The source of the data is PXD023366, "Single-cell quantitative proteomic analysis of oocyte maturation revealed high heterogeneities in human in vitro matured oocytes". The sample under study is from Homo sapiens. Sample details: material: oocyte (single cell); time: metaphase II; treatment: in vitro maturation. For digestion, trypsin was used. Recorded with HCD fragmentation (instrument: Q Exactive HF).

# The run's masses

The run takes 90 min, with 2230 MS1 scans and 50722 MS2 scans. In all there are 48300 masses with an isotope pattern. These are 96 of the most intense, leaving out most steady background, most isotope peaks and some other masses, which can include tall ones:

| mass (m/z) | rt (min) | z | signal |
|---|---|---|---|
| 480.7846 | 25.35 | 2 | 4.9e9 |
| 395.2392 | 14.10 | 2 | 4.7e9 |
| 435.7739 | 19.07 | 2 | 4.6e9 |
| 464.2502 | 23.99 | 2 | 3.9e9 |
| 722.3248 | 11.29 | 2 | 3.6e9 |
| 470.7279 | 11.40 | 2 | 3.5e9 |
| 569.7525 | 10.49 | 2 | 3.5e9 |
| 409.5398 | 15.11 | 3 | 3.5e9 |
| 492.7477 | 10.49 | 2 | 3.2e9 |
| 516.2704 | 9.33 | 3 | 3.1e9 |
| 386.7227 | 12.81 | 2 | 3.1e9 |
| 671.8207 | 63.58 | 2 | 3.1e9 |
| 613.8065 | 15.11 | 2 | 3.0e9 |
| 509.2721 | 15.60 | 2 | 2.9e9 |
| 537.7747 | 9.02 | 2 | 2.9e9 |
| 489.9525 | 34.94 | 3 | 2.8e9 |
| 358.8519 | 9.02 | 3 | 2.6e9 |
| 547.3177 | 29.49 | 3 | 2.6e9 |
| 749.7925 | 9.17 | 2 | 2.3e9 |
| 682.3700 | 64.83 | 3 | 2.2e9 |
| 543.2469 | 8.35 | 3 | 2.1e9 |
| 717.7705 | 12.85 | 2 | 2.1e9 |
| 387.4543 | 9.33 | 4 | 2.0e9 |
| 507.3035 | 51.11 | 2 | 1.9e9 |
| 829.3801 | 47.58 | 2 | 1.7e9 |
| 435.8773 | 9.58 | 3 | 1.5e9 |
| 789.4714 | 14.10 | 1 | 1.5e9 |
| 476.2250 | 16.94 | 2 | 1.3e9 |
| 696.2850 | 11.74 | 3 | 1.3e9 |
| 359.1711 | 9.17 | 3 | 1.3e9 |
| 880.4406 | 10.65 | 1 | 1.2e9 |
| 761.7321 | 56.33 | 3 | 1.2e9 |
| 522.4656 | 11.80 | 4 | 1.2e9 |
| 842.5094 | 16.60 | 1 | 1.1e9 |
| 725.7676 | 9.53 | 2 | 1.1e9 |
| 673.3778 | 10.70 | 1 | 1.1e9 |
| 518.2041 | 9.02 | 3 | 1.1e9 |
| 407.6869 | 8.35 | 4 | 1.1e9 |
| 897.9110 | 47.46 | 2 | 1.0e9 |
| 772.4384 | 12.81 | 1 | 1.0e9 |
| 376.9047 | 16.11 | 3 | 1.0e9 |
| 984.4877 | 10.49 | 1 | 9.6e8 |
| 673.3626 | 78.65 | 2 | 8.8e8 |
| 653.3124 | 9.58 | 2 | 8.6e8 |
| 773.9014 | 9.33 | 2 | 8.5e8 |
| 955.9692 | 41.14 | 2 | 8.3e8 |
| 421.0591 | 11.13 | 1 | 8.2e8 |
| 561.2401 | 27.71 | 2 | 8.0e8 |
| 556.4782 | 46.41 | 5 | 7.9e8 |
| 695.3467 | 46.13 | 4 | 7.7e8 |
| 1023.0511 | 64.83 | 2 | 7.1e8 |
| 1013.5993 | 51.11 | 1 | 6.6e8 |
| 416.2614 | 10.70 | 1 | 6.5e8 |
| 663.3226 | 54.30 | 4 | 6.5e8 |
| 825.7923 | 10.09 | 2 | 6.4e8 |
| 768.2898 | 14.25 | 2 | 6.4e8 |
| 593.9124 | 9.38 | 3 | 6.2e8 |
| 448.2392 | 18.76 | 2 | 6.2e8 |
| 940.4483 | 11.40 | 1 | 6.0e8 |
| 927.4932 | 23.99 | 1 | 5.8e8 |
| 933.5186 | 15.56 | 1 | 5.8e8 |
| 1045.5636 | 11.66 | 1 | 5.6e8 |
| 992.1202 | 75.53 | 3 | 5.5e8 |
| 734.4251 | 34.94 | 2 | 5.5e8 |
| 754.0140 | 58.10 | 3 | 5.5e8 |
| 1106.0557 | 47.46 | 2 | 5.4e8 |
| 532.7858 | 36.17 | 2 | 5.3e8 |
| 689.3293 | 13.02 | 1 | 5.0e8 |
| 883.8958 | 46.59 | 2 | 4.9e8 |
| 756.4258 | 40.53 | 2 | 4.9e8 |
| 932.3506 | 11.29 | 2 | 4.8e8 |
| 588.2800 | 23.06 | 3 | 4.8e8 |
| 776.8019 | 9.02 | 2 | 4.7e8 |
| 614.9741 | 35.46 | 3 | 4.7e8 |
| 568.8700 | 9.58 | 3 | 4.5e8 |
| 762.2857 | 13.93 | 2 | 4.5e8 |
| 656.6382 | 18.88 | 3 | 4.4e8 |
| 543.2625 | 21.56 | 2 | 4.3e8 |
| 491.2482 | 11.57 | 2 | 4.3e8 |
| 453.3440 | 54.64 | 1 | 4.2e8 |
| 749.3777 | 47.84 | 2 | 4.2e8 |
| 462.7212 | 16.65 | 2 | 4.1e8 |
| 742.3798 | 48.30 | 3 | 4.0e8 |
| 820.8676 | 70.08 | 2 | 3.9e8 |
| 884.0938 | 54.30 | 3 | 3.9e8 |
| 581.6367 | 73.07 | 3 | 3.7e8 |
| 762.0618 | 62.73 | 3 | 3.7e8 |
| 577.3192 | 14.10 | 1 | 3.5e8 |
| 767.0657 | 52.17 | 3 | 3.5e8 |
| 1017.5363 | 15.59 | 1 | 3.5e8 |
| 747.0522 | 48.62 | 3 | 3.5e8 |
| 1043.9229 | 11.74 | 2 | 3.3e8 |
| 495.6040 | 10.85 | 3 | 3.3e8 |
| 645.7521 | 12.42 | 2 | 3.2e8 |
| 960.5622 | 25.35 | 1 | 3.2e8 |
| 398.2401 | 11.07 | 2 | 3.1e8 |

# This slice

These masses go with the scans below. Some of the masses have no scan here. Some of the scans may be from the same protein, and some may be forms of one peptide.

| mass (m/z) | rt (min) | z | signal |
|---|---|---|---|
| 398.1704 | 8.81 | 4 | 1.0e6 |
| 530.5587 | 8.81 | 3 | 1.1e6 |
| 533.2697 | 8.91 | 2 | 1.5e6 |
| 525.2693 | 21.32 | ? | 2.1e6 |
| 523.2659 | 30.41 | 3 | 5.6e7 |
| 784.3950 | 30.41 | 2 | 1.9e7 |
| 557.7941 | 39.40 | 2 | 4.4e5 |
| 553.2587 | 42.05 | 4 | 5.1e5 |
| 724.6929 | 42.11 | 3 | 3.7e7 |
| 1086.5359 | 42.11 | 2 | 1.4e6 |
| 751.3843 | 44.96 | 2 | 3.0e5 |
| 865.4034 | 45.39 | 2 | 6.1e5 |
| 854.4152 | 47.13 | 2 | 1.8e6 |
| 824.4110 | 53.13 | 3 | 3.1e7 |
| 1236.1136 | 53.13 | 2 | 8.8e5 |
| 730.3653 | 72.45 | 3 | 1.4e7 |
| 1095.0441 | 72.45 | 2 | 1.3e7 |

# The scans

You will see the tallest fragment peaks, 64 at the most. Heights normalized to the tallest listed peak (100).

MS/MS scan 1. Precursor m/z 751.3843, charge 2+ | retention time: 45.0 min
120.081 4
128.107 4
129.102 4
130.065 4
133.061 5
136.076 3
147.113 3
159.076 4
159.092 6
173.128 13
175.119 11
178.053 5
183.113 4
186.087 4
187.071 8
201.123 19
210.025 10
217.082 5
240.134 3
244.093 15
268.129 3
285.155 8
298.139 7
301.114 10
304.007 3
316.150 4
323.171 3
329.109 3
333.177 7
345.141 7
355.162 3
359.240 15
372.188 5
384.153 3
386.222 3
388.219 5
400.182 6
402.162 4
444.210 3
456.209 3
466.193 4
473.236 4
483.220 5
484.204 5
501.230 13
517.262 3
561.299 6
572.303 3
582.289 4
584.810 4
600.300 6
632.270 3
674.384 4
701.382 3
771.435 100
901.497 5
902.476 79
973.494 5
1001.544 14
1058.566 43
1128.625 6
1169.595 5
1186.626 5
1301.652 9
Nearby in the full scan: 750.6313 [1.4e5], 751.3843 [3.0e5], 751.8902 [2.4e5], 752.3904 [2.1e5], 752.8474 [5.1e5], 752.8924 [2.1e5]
Fragment assignments:
y1: 175.119
y3: 359.240
y5: 561.299
y6: 674.384
y7: 771.435
y7^2: 386.222
y8: 902.476
y9: 1001.544
y10: 1058.566
y11: 1186.626
y12: 1301.652
b2: 201.123
b3: 316.150
b4: 444.210
b5: 501.230
b6: 600.300
y11-NH3: 1169.595
y11-H2O^2: 584.810
b2-H2O: 183.113
b3-H2O: 298.139
b5-H2O: 483.220
b5-NH3: 484.204
b6-H2O: 582.289
a2: 173.128
a5: 473.236
a6: 572.303
internal DA-CO: 159.076
internal QG: 186.087
internal DA: 187.071
internal TD: 217.082
internal DQ: 244.093
internal QGV: 285.155
internal DQG: 301.114
internal TDQ: 345.141
internal DQGV: 400.182
internal TDQG: 402.162
Sequence: VTDQGVMPLSDALR
Confidence in the match: fairly confident, 90%
From: NACHT, LRR and PYD domains-containing protein 5 (NLRP5, P59047)

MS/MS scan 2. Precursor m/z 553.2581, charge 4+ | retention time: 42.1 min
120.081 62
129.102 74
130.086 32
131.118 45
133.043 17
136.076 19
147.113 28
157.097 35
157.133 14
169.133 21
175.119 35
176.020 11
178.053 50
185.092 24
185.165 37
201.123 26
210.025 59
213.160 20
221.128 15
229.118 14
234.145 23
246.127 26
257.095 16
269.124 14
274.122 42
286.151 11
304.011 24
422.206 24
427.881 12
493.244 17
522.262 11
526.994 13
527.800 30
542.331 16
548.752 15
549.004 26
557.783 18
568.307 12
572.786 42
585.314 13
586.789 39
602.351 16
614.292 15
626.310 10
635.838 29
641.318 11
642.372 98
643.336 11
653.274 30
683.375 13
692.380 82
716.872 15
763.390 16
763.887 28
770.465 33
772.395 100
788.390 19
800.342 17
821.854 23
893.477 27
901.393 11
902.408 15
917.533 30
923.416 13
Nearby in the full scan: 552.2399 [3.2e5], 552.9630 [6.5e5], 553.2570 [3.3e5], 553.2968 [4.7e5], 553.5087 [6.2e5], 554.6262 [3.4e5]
Fragment assignments:
y1: 147.113
y2: 234.145
y4: 422.206
y5: 493.244
y6: 653.274
y7: 800.342
y8: 901.393
y14^2: 821.854
b2: 185.092
b6: 568.307
b17^2: 923.416
y1-H2O: 129.102
y1-NH3: 130.086
a2: 157.097
precursor-H2O^4: 548.752
precursor-NH3^4: 549.004
imm(F): 120.081
imm(C(cam)): 133.043
Sequence: SPVGVQPILNEHTFC[+57.0215]AGMSK with a calcium ion in place of two protons (+37.947 Da) (unlocalised)
Confidence in the match: fairly confident, 90%
From: Haptoglobin (HP, P00738)

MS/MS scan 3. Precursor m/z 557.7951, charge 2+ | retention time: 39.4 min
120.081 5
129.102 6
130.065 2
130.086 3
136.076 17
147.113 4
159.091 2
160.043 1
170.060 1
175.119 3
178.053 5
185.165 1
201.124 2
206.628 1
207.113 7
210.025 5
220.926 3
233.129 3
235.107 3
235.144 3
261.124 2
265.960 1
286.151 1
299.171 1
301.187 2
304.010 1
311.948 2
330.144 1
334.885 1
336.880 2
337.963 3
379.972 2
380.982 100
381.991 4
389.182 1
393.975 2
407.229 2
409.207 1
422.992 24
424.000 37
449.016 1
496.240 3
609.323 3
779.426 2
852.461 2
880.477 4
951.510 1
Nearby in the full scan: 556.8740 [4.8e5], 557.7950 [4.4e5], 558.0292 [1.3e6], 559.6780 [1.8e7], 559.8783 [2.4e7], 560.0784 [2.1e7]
Fragment assignments:
y1: 147.113
y3: 409.207
y4: 496.240
y5: 609.323
y7: 779.426
y8: 880.477
y9: 951.510
b2: 235.107
y1-H2O: 129.102
y1-NH3: 130.086
a2: 207.113
imm(F): 120.081
imm(Y): 136.076
Sequence: YATGILSFDK
Confidence in the match: fairly confident, 95%
From: Haptoglobin (HP, P00738)

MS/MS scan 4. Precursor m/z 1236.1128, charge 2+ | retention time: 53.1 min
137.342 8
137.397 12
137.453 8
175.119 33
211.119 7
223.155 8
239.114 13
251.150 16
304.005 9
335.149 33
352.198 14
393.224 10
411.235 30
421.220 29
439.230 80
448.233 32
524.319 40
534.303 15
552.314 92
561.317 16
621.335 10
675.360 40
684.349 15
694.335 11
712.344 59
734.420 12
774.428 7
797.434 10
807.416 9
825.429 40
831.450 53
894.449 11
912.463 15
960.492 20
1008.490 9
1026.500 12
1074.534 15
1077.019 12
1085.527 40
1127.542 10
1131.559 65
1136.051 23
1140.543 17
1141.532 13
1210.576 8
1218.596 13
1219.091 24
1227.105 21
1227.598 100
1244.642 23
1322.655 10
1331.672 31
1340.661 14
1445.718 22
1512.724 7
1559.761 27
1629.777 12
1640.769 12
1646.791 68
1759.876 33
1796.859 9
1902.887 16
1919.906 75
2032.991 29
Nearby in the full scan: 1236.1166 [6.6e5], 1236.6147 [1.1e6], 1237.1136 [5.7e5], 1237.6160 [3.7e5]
Fragment assignments:
y1: 175.119
y2: 335.149
y3: 448.233
y4: 561.317
y5: 675.360
y6: 774.428
y7: 831.450
y8: 960.492
y9: 1074.534
y10: 1131.559
y11: 1244.642
y12: 1331.672
y13: 1445.718
y14: 1559.761
y15: 1646.791
y16: 1759.876
y17: 1919.906
y18: 2032.991
y19^2: 1085.527
y20^2: 1136.051
b4: 439.230
b5: 552.314
b6: 712.344
b7: 825.429
b8: 912.463
b9: 1026.500
b10: 1140.543
b12: 1340.661
b15: 1640.769
b17: 1796.859
y15-NH3: 1629.777
y17-NH3: 1902.887
y19-NH3^2: 1077.019
y20-NH3^2: 1127.542
b4-H2O: 421.220
b5-H2O: 534.303
b6-H2O: 694.335
b7-H2O: 807.416
b8-H2O: 894.449
b9-H2O: 1008.490
b12-H2O: 1322.655
a4: 411.235
a5: 524.319
a6: 684.349
a7: 797.434
precursor-H2O^2: 1227.105
internal TH-CO: 211.119
internal HL-CO: 223.155
internal TH: 239.114
internal HL: 251.150
internal LTH: 352.198
Sequence: SLTHLC[+57.0215]LSNNSLGNEGVNLLC[+57.0215]R
Confidence in the match: confident, 99%
From: NACHT, LRR and PYD domains-containing protein 5 (NLRP5, P59047)

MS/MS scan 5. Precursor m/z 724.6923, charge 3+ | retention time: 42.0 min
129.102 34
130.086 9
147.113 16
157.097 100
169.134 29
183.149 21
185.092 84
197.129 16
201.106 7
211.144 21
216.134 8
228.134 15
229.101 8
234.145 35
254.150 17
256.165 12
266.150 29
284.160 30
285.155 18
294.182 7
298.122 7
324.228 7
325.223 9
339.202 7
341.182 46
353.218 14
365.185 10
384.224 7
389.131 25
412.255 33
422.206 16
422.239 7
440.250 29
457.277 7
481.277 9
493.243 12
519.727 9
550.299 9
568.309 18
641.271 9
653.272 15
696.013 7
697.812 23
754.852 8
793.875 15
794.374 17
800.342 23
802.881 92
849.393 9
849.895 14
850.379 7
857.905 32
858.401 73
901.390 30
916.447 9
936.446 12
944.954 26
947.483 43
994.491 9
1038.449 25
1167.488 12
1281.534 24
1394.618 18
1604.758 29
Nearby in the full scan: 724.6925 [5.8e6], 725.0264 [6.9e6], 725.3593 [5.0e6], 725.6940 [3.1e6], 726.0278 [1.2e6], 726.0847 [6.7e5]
Relative to scan 2, the neutral mass is about 37.95 Da lighter. Shared peaks include scan 2's b6, y1, y2, y4, y5, y6, y7 and y8. Moved by the same mass, divided by the ion's charge: that scan's y14^2 to 802.881.
Fragment assignments:
y1: 147.113
y2: 234.145
y3: 365.185
y4: 422.206
y5: 493.243
y6: 653.272
y7: 800.342
y8: 901.390
y9: 1038.449
y9^2: 519.727
y10: 1167.488
y11: 1281.534
y11^2: 641.271
y12: 1394.618
y12^2: 697.812
y14: 1604.758
y14^2: 802.881
y16^2: 916.447
y17^2: 944.954
y18^2: 994.491
b2: 185.092
b3: 284.160
b4: 341.182
b5: 440.250
b6: 568.309
y1-H2O: 129.102
y1-NH3: 130.086
y2-H2O: 216.134
y14-H2O^2: 793.875
y14-NH3^2: 794.374
y15-H2O^2: 857.905
y15-NH3^2: 858.401
y17-NH3^2: 936.446
b3-H2O: 266.150
b5-H2O: 422.239
b6-H2O: 550.299
a2: 157.097
a3: 256.165
a5: 412.255
internal PV-CO: 169.134
internal PI-CO: 183.149
internal PV: 197.129
internal PI: 211.144
internal VQ: 228.134
internal PVG: 254.150
internal GVQ: 285.155
internal PIL: 324.228
internal QPI: 339.202
internal PVGV: 353.218
internal VGVQ: 384.224
internal PVGVQ: 481.277
Sequence: SPVGVQPILNEHTFC[+57.0215]AGMSK
Confidence in the match: confident, 99%
From: Haptoglobin (HP, P00738)

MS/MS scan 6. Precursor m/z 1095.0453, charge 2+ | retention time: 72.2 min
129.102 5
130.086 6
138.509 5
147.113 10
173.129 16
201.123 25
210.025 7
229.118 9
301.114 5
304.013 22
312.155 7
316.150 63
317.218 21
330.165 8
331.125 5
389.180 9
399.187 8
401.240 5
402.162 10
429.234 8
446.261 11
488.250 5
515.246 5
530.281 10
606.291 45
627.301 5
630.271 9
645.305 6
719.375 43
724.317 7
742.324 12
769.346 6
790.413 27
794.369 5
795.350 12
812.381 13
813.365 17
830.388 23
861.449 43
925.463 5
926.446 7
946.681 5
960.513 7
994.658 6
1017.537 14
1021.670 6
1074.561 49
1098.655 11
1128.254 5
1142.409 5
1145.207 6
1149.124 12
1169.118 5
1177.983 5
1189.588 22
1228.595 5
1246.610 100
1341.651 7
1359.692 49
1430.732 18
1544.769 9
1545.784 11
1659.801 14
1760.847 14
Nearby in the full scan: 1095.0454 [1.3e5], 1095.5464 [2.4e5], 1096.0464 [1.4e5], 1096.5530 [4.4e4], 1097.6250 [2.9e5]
Fragment assignments:
y1: 147.113
y3: 317.218
y4: 446.261
y5: 606.291
y6: 719.375
y7: 790.413
y8: 861.449
y9: 960.513
y10: 1017.537
y11: 1074.561
y12: 1189.588
y13: 1246.610
y14: 1359.692
y15: 1430.732
y16: 1544.769
y17: 1659.801
y18: 1760.847
b2: 201.123
b3: 316.150
b4: 429.234
b5: 530.281
b6: 645.305
b8: 830.388
y1-H2O: 129.102
y1-NH3: 130.086
y13-H2O: 1228.595
b6-H2O: 627.301
b7-NH3: 742.324
b8-H2O: 812.381
b8-NH3: 813.365
b9-H2O: 925.463
b9-NH3: 926.446
a2: 173.129
a4: 401.240
internal LD: 229.118
internal DNA: 301.114
internal DLT-H2O: 312.155
internal DLT: 330.165
internal TDN: 331.125
internal TDNA: 402.162
y16 iso1: 1545.784
Sequence: SLDLTDNALGDGGVAALC[+57.0215]EGLK
Confidence in the match: confident, 99%
From: NACHT, LRR and PYD domains-containing protein 5 (NLRP5, P59047)

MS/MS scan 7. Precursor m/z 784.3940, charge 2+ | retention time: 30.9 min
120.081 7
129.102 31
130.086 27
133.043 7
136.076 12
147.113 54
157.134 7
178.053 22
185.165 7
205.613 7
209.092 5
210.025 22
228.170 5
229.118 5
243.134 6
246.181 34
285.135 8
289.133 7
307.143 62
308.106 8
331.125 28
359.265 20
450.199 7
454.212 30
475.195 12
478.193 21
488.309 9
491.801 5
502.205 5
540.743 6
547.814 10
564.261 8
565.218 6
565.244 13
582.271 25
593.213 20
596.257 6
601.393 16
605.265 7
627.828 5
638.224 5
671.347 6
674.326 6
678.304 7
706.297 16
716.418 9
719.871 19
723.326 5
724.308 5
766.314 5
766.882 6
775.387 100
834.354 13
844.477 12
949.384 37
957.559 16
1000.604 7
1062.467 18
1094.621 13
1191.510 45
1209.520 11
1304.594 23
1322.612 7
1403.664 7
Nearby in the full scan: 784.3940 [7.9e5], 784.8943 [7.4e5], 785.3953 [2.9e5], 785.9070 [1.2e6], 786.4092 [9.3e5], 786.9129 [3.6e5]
Fragment assignments:
y1: 147.113
y2: 246.181
y3: 359.265
y4: 488.309
y5: 601.393
y6: 716.418
y7: 844.477
y8: 957.559
y9: 1094.621
y9^2: 547.814
y10^2: 627.828
y11^2: 671.347
y12^2: 719.871
b6: 724.308
b9^2: 540.743
b10: 1209.520
b10^2: 605.265
b11: 1322.612
y1-H2O: 129.102
y1-NH3: 130.086
y2-H2O: 228.170
b2-H2O: 209.092
b5-H2O: 593.213
b6-H2O: 706.297
b7-H2O: 834.354
b8-H2O: 949.384
b8-H2O^2: 475.195
b9-H2O: 1062.467
b10-H2O: 1191.510
b10-H2O^2: 596.257
b11-H2O: 1304.594
b12-H2O: 1403.664
precursor-H2O^2: 775.387
internal DL: 229.118
internal LE: 243.134
internal PSC[+57.0215]HLQ: 723.326
imm(C(cam)): 133.043
Sequence: EPSC[+57.0215]HLQDLELVK
Confidence in the match: confident, 99%
From: NACHT, LRR and PYD domains-containing protein 5 (NLRP5, P59047)

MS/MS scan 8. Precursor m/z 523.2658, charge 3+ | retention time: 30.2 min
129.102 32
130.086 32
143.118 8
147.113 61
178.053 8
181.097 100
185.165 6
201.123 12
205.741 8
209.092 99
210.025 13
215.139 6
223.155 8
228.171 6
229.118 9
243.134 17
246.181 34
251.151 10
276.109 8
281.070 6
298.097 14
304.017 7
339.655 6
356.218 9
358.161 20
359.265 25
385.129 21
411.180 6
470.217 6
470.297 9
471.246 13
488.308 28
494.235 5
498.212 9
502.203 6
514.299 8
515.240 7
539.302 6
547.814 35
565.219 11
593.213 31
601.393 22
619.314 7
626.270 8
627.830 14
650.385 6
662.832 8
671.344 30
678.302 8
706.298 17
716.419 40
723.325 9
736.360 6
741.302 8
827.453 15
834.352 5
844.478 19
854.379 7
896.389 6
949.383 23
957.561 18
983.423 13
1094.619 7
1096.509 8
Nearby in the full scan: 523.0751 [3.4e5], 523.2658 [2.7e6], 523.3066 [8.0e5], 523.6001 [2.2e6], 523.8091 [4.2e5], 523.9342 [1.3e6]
The same neutral mass as scan 7, in a different charge state. Shared peaks include scan 7's y5, y6, y7, y8, y9, y9^2, y10^2 and y11^2.
Fragment assignments:
y1: 147.113
y2: 246.181
y3: 359.265
y4: 488.308
y5: 601.393
y6: 716.419
y7: 844.478
y8: 957.561
y9: 1094.619
y9^2: 547.814
y10^2: 627.830
y11^2: 671.344
y1-H2O: 129.102
y1-NH3: 130.086
y2-H2O: 228.171
y4-H2O: 470.297
y7-NH3: 827.453
y9-NH3^2: 539.302
y10-NH3^2: 619.314
y11-NH3^2: 662.832
b2-H2O: 209.092
b5-H2O: 593.213
b6-H2O: 706.298
b7-H2O: 834.352
b8-H2O: 949.383
internal DL-CO: 201.123
internal LE-CO: 215.139
internal HL-CO: 223.155
internal DL: 229.118
internal LE: 243.134
internal HL: 251.151
internal C[+57.0215]H: 298.097
internal LEL: 356.218
internal DLE: 358.161
internal SC[+57.0215]H: 385.129
internal C[+57.0215]HL: 411.180
internal DLEL: 471.246
internal HLQD: 494.235
internal SC[+57.0215]HL: 498.212
internal PSC[+57.0215]HLQ: 723.325
Sequence: EPSC[+57.0215]HLQDLELVK
Confidence in the match: confident, 99%
From: NACHT, LRR and PYD domains-containing protein 5 (NLRP5, P59047)

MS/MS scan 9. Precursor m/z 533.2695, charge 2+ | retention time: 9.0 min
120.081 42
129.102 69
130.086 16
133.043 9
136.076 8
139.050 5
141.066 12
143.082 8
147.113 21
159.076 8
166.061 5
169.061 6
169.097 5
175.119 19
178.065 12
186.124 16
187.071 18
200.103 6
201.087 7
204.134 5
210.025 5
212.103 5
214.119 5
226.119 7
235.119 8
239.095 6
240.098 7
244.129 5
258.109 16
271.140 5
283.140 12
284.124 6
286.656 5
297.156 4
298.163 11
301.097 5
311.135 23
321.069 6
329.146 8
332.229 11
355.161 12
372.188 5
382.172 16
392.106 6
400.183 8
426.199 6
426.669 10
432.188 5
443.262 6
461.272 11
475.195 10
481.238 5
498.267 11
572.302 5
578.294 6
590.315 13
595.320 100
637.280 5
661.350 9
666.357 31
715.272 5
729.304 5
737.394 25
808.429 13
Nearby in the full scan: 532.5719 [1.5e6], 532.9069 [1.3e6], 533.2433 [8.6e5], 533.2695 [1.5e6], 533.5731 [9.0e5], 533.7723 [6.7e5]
Fragment assignments:
y1: 175.119
y4: 498.267
y5: 595.320
y5^2: 298.163
y6: 666.357
y7: 737.394
y8: 808.429
b2: 187.071
b3: 258.109
b4: 329.146
b5: 400.183
y4-NH3: 481.238
y5-NH3: 578.294
b2-H2O: 169.061
b3-H2O: 240.098
b4-H2O: 311.135
b5-H2O: 382.172
a2: 159.076
a5: 372.188
internal AA: 143.082
internal AP: 169.097
internal GAA: 200.103
internal AAA: 214.119
internal GAAA: 271.140
Sequence: EGAAAAPPPER
Confidence in the match: confident, 99%
From: Endoplasmic reticulum metallopeptidase 1 (ERMP1, Q7Z2K6)

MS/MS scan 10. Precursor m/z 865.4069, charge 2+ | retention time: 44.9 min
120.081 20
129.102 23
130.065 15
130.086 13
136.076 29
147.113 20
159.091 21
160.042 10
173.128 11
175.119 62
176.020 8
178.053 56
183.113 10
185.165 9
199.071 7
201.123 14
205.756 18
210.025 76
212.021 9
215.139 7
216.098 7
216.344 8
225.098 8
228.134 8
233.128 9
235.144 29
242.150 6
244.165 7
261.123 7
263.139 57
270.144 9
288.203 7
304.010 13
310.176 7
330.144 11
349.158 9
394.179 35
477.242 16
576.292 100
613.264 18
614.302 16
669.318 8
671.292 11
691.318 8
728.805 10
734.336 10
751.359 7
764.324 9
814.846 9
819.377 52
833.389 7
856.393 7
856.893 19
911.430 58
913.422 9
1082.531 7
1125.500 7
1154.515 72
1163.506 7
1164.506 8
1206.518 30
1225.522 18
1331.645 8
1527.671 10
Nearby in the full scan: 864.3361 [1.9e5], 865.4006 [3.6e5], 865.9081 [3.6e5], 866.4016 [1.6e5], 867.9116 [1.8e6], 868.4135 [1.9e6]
Fragment assignments:
y1: 175.119
y2: 288.203
y4: 576.292
y5: 691.318
y6: 819.377
y12^2: 734.336
b2: 263.139
b3: 394.179
b8: 911.430
b10: 1154.515
y10-NH3: 1206.518
a2: 235.144
precursor-H2O^2: 856.393
precursor-NH3^2: 856.893
imm(Y): 136.076
Sequence: YVMLPVADQDQC[+57.0215]IR with a sodium ion in place of a proton (+21.982 Da) (unlocalised)
Confidence in the match: fairly confident, 90%
From: Haptoglobin (HP, P00738)

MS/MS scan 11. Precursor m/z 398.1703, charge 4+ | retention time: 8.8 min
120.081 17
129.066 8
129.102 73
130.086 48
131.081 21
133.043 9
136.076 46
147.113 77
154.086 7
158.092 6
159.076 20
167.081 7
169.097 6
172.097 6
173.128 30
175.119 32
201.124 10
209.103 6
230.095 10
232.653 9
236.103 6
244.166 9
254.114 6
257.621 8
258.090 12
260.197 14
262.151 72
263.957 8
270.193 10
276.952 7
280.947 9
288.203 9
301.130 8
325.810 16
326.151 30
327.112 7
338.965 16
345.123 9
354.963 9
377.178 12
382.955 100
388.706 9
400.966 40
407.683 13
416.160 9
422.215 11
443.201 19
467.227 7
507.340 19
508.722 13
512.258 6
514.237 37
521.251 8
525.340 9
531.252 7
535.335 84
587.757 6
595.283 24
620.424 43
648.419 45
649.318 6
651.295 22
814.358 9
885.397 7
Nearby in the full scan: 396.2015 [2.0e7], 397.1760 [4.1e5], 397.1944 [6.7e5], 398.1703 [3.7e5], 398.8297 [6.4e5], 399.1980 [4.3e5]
Fragment assignments:
y1: 175.119
y2: 262.151
y3: 377.178
y4: 514.237
y4^2: 257.621
y5: 651.295
y5^2: 326.151
y6: 814.358
y6^2: 407.683
y7: 885.397
y7^2: 443.201
y8^2: 508.722
y10^2: 587.757
b2: 159.076
b4: 416.160
y1-NH3: 158.092
a2: 131.081
internal SPC[+57.0215]-H2O: 327.112
internal SPC[+57.0215]: 345.123
imm(C(cam)): 133.043
imm(Y): 136.076
Sequence: ASPC[+57.0215]SAMAYHHDSR
Confidence in the match: confident, 99%
From: WD repeat and FYVE domain-containing protein 1 (WDFY1, Q8IWB7)

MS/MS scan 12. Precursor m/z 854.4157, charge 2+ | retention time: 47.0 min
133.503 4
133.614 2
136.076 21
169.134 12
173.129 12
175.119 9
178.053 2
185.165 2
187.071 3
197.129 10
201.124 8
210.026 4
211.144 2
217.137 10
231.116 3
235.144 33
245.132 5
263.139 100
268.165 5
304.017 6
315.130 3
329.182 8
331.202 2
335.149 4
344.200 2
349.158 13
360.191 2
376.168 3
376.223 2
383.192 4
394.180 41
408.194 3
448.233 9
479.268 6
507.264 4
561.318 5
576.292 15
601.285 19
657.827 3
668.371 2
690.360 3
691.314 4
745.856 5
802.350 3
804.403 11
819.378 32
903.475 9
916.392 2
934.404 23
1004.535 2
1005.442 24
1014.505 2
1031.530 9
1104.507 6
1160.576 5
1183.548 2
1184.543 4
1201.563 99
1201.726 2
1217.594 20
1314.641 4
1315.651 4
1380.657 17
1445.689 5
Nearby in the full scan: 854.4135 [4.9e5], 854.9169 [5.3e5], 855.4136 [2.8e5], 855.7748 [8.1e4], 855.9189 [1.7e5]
Compared with scan 10, the neutral mass is about 21.98 Da lighter. The peaks in common include scan 10's b2, b3, y1, y4, y5 and y6.
Fragment assignments:
y1: 175.119
y3: 448.233
y4: 576.292
y5: 691.314
y6: 819.378
y7: 934.404
y8: 1005.442
y9: 1104.507
y10: 1201.563
y10^2: 601.285
y11: 1314.641
y11^2: 657.827
y12: 1445.689
b2: 263.139
b3: 394.180
b4: 507.264
y6-NH3: 802.350
y7-H2O: 916.392
y10-H2O: 1183.548
y10-NH3: 1184.543
b3-H2O: 376.168
a2: 235.144
a4: 479.268
internal PV-CO: 169.134
internal AD: 187.071
internal PV: 197.129
internal LP: 211.144
internal ML-CO: 217.137
internal VM: 231.116
internal ML: 245.132
internal PVA: 268.165
internal ADQ: 315.130
internal VML: 344.200
internal PVAD: 383.192
imm(Y): 136.076
y11 iso1: 1315.651
Sequence: YVMLPVADQDQC[+57.0215]IR
Confidence in the match: confident, 99%
From: Haptoglobin (HP, P00738)

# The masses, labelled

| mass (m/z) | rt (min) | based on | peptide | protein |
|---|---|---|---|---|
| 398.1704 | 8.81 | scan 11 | ASPC[+57.0215]SAMAYHHDSR | WDFY1 |
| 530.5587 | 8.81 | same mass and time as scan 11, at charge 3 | ASPC[+57.0215]SAMAYHHDSR | WDFY1 |
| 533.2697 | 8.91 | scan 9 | EGAAAAPPPER | ERMP1 |
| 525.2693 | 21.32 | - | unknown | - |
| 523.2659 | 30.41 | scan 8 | EPSC[+57.0215]HLQDLELVK | NLRP5 |
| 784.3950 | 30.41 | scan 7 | EPSC[+57.0215]HLQDLELVK | NLRP5 |
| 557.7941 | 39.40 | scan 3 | YATGILSFDK | HP |
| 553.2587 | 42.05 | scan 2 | SPVGVQPILNEHTFC[+57.0215]AGMSK and a calcium ion in place of two protons (+37.947 Da), position not fixed by the fragments | HP |
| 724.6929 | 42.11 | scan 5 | SPVGVQPILNEHTFC[+57.0215]AGMSK | HP |
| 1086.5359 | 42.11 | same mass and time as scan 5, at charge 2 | SPVGVQPILNEHTFC[+57.0215]AGMSK | HP |
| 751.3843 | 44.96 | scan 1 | VTDQGVMPLSDALR | NLRP5 |
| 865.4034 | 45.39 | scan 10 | YVMLPVADQDQC[+57.0215]IR and a sodium ion in place of a proton (+21.982 Da), position not fixed by the fragments | HP |
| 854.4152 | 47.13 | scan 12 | YVMLPVADQDQC[+57.0215]IR | HP |
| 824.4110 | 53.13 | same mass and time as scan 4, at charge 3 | SLTHLC[+57.0215]LSNNSLGNEGVNLLC[+57.0215]R | NLRP5 |
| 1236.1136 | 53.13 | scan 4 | SLTHLC[+57.0215]LSNNSLGNEGVNLLC[+57.0215]R | NLRP5 |
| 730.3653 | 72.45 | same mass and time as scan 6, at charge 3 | SLDLTDNALGDGGVAALC[+57.0215]EGLK | NLRP5 |
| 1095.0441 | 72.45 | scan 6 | SLDLTDNALGDGGVAALC[+57.0215]EGLK | NLRP5 |

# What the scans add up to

- Scans 1, 4, 6, 7 and 8: 4 peptides of NACHT, LRR and PYD domains-containing protein 5 (NLRP5, P59047). These scans cover residues 906-919, 952-973, 1034-1046 and 1069-1090 of its 1200 residues.
- Scans 2, 3, 5, 10 and 12: 3 peptides of Haptoglobin (HP, P00738). These scans cover residues 298-311, 326-345 and 370-379 of its 406 residues.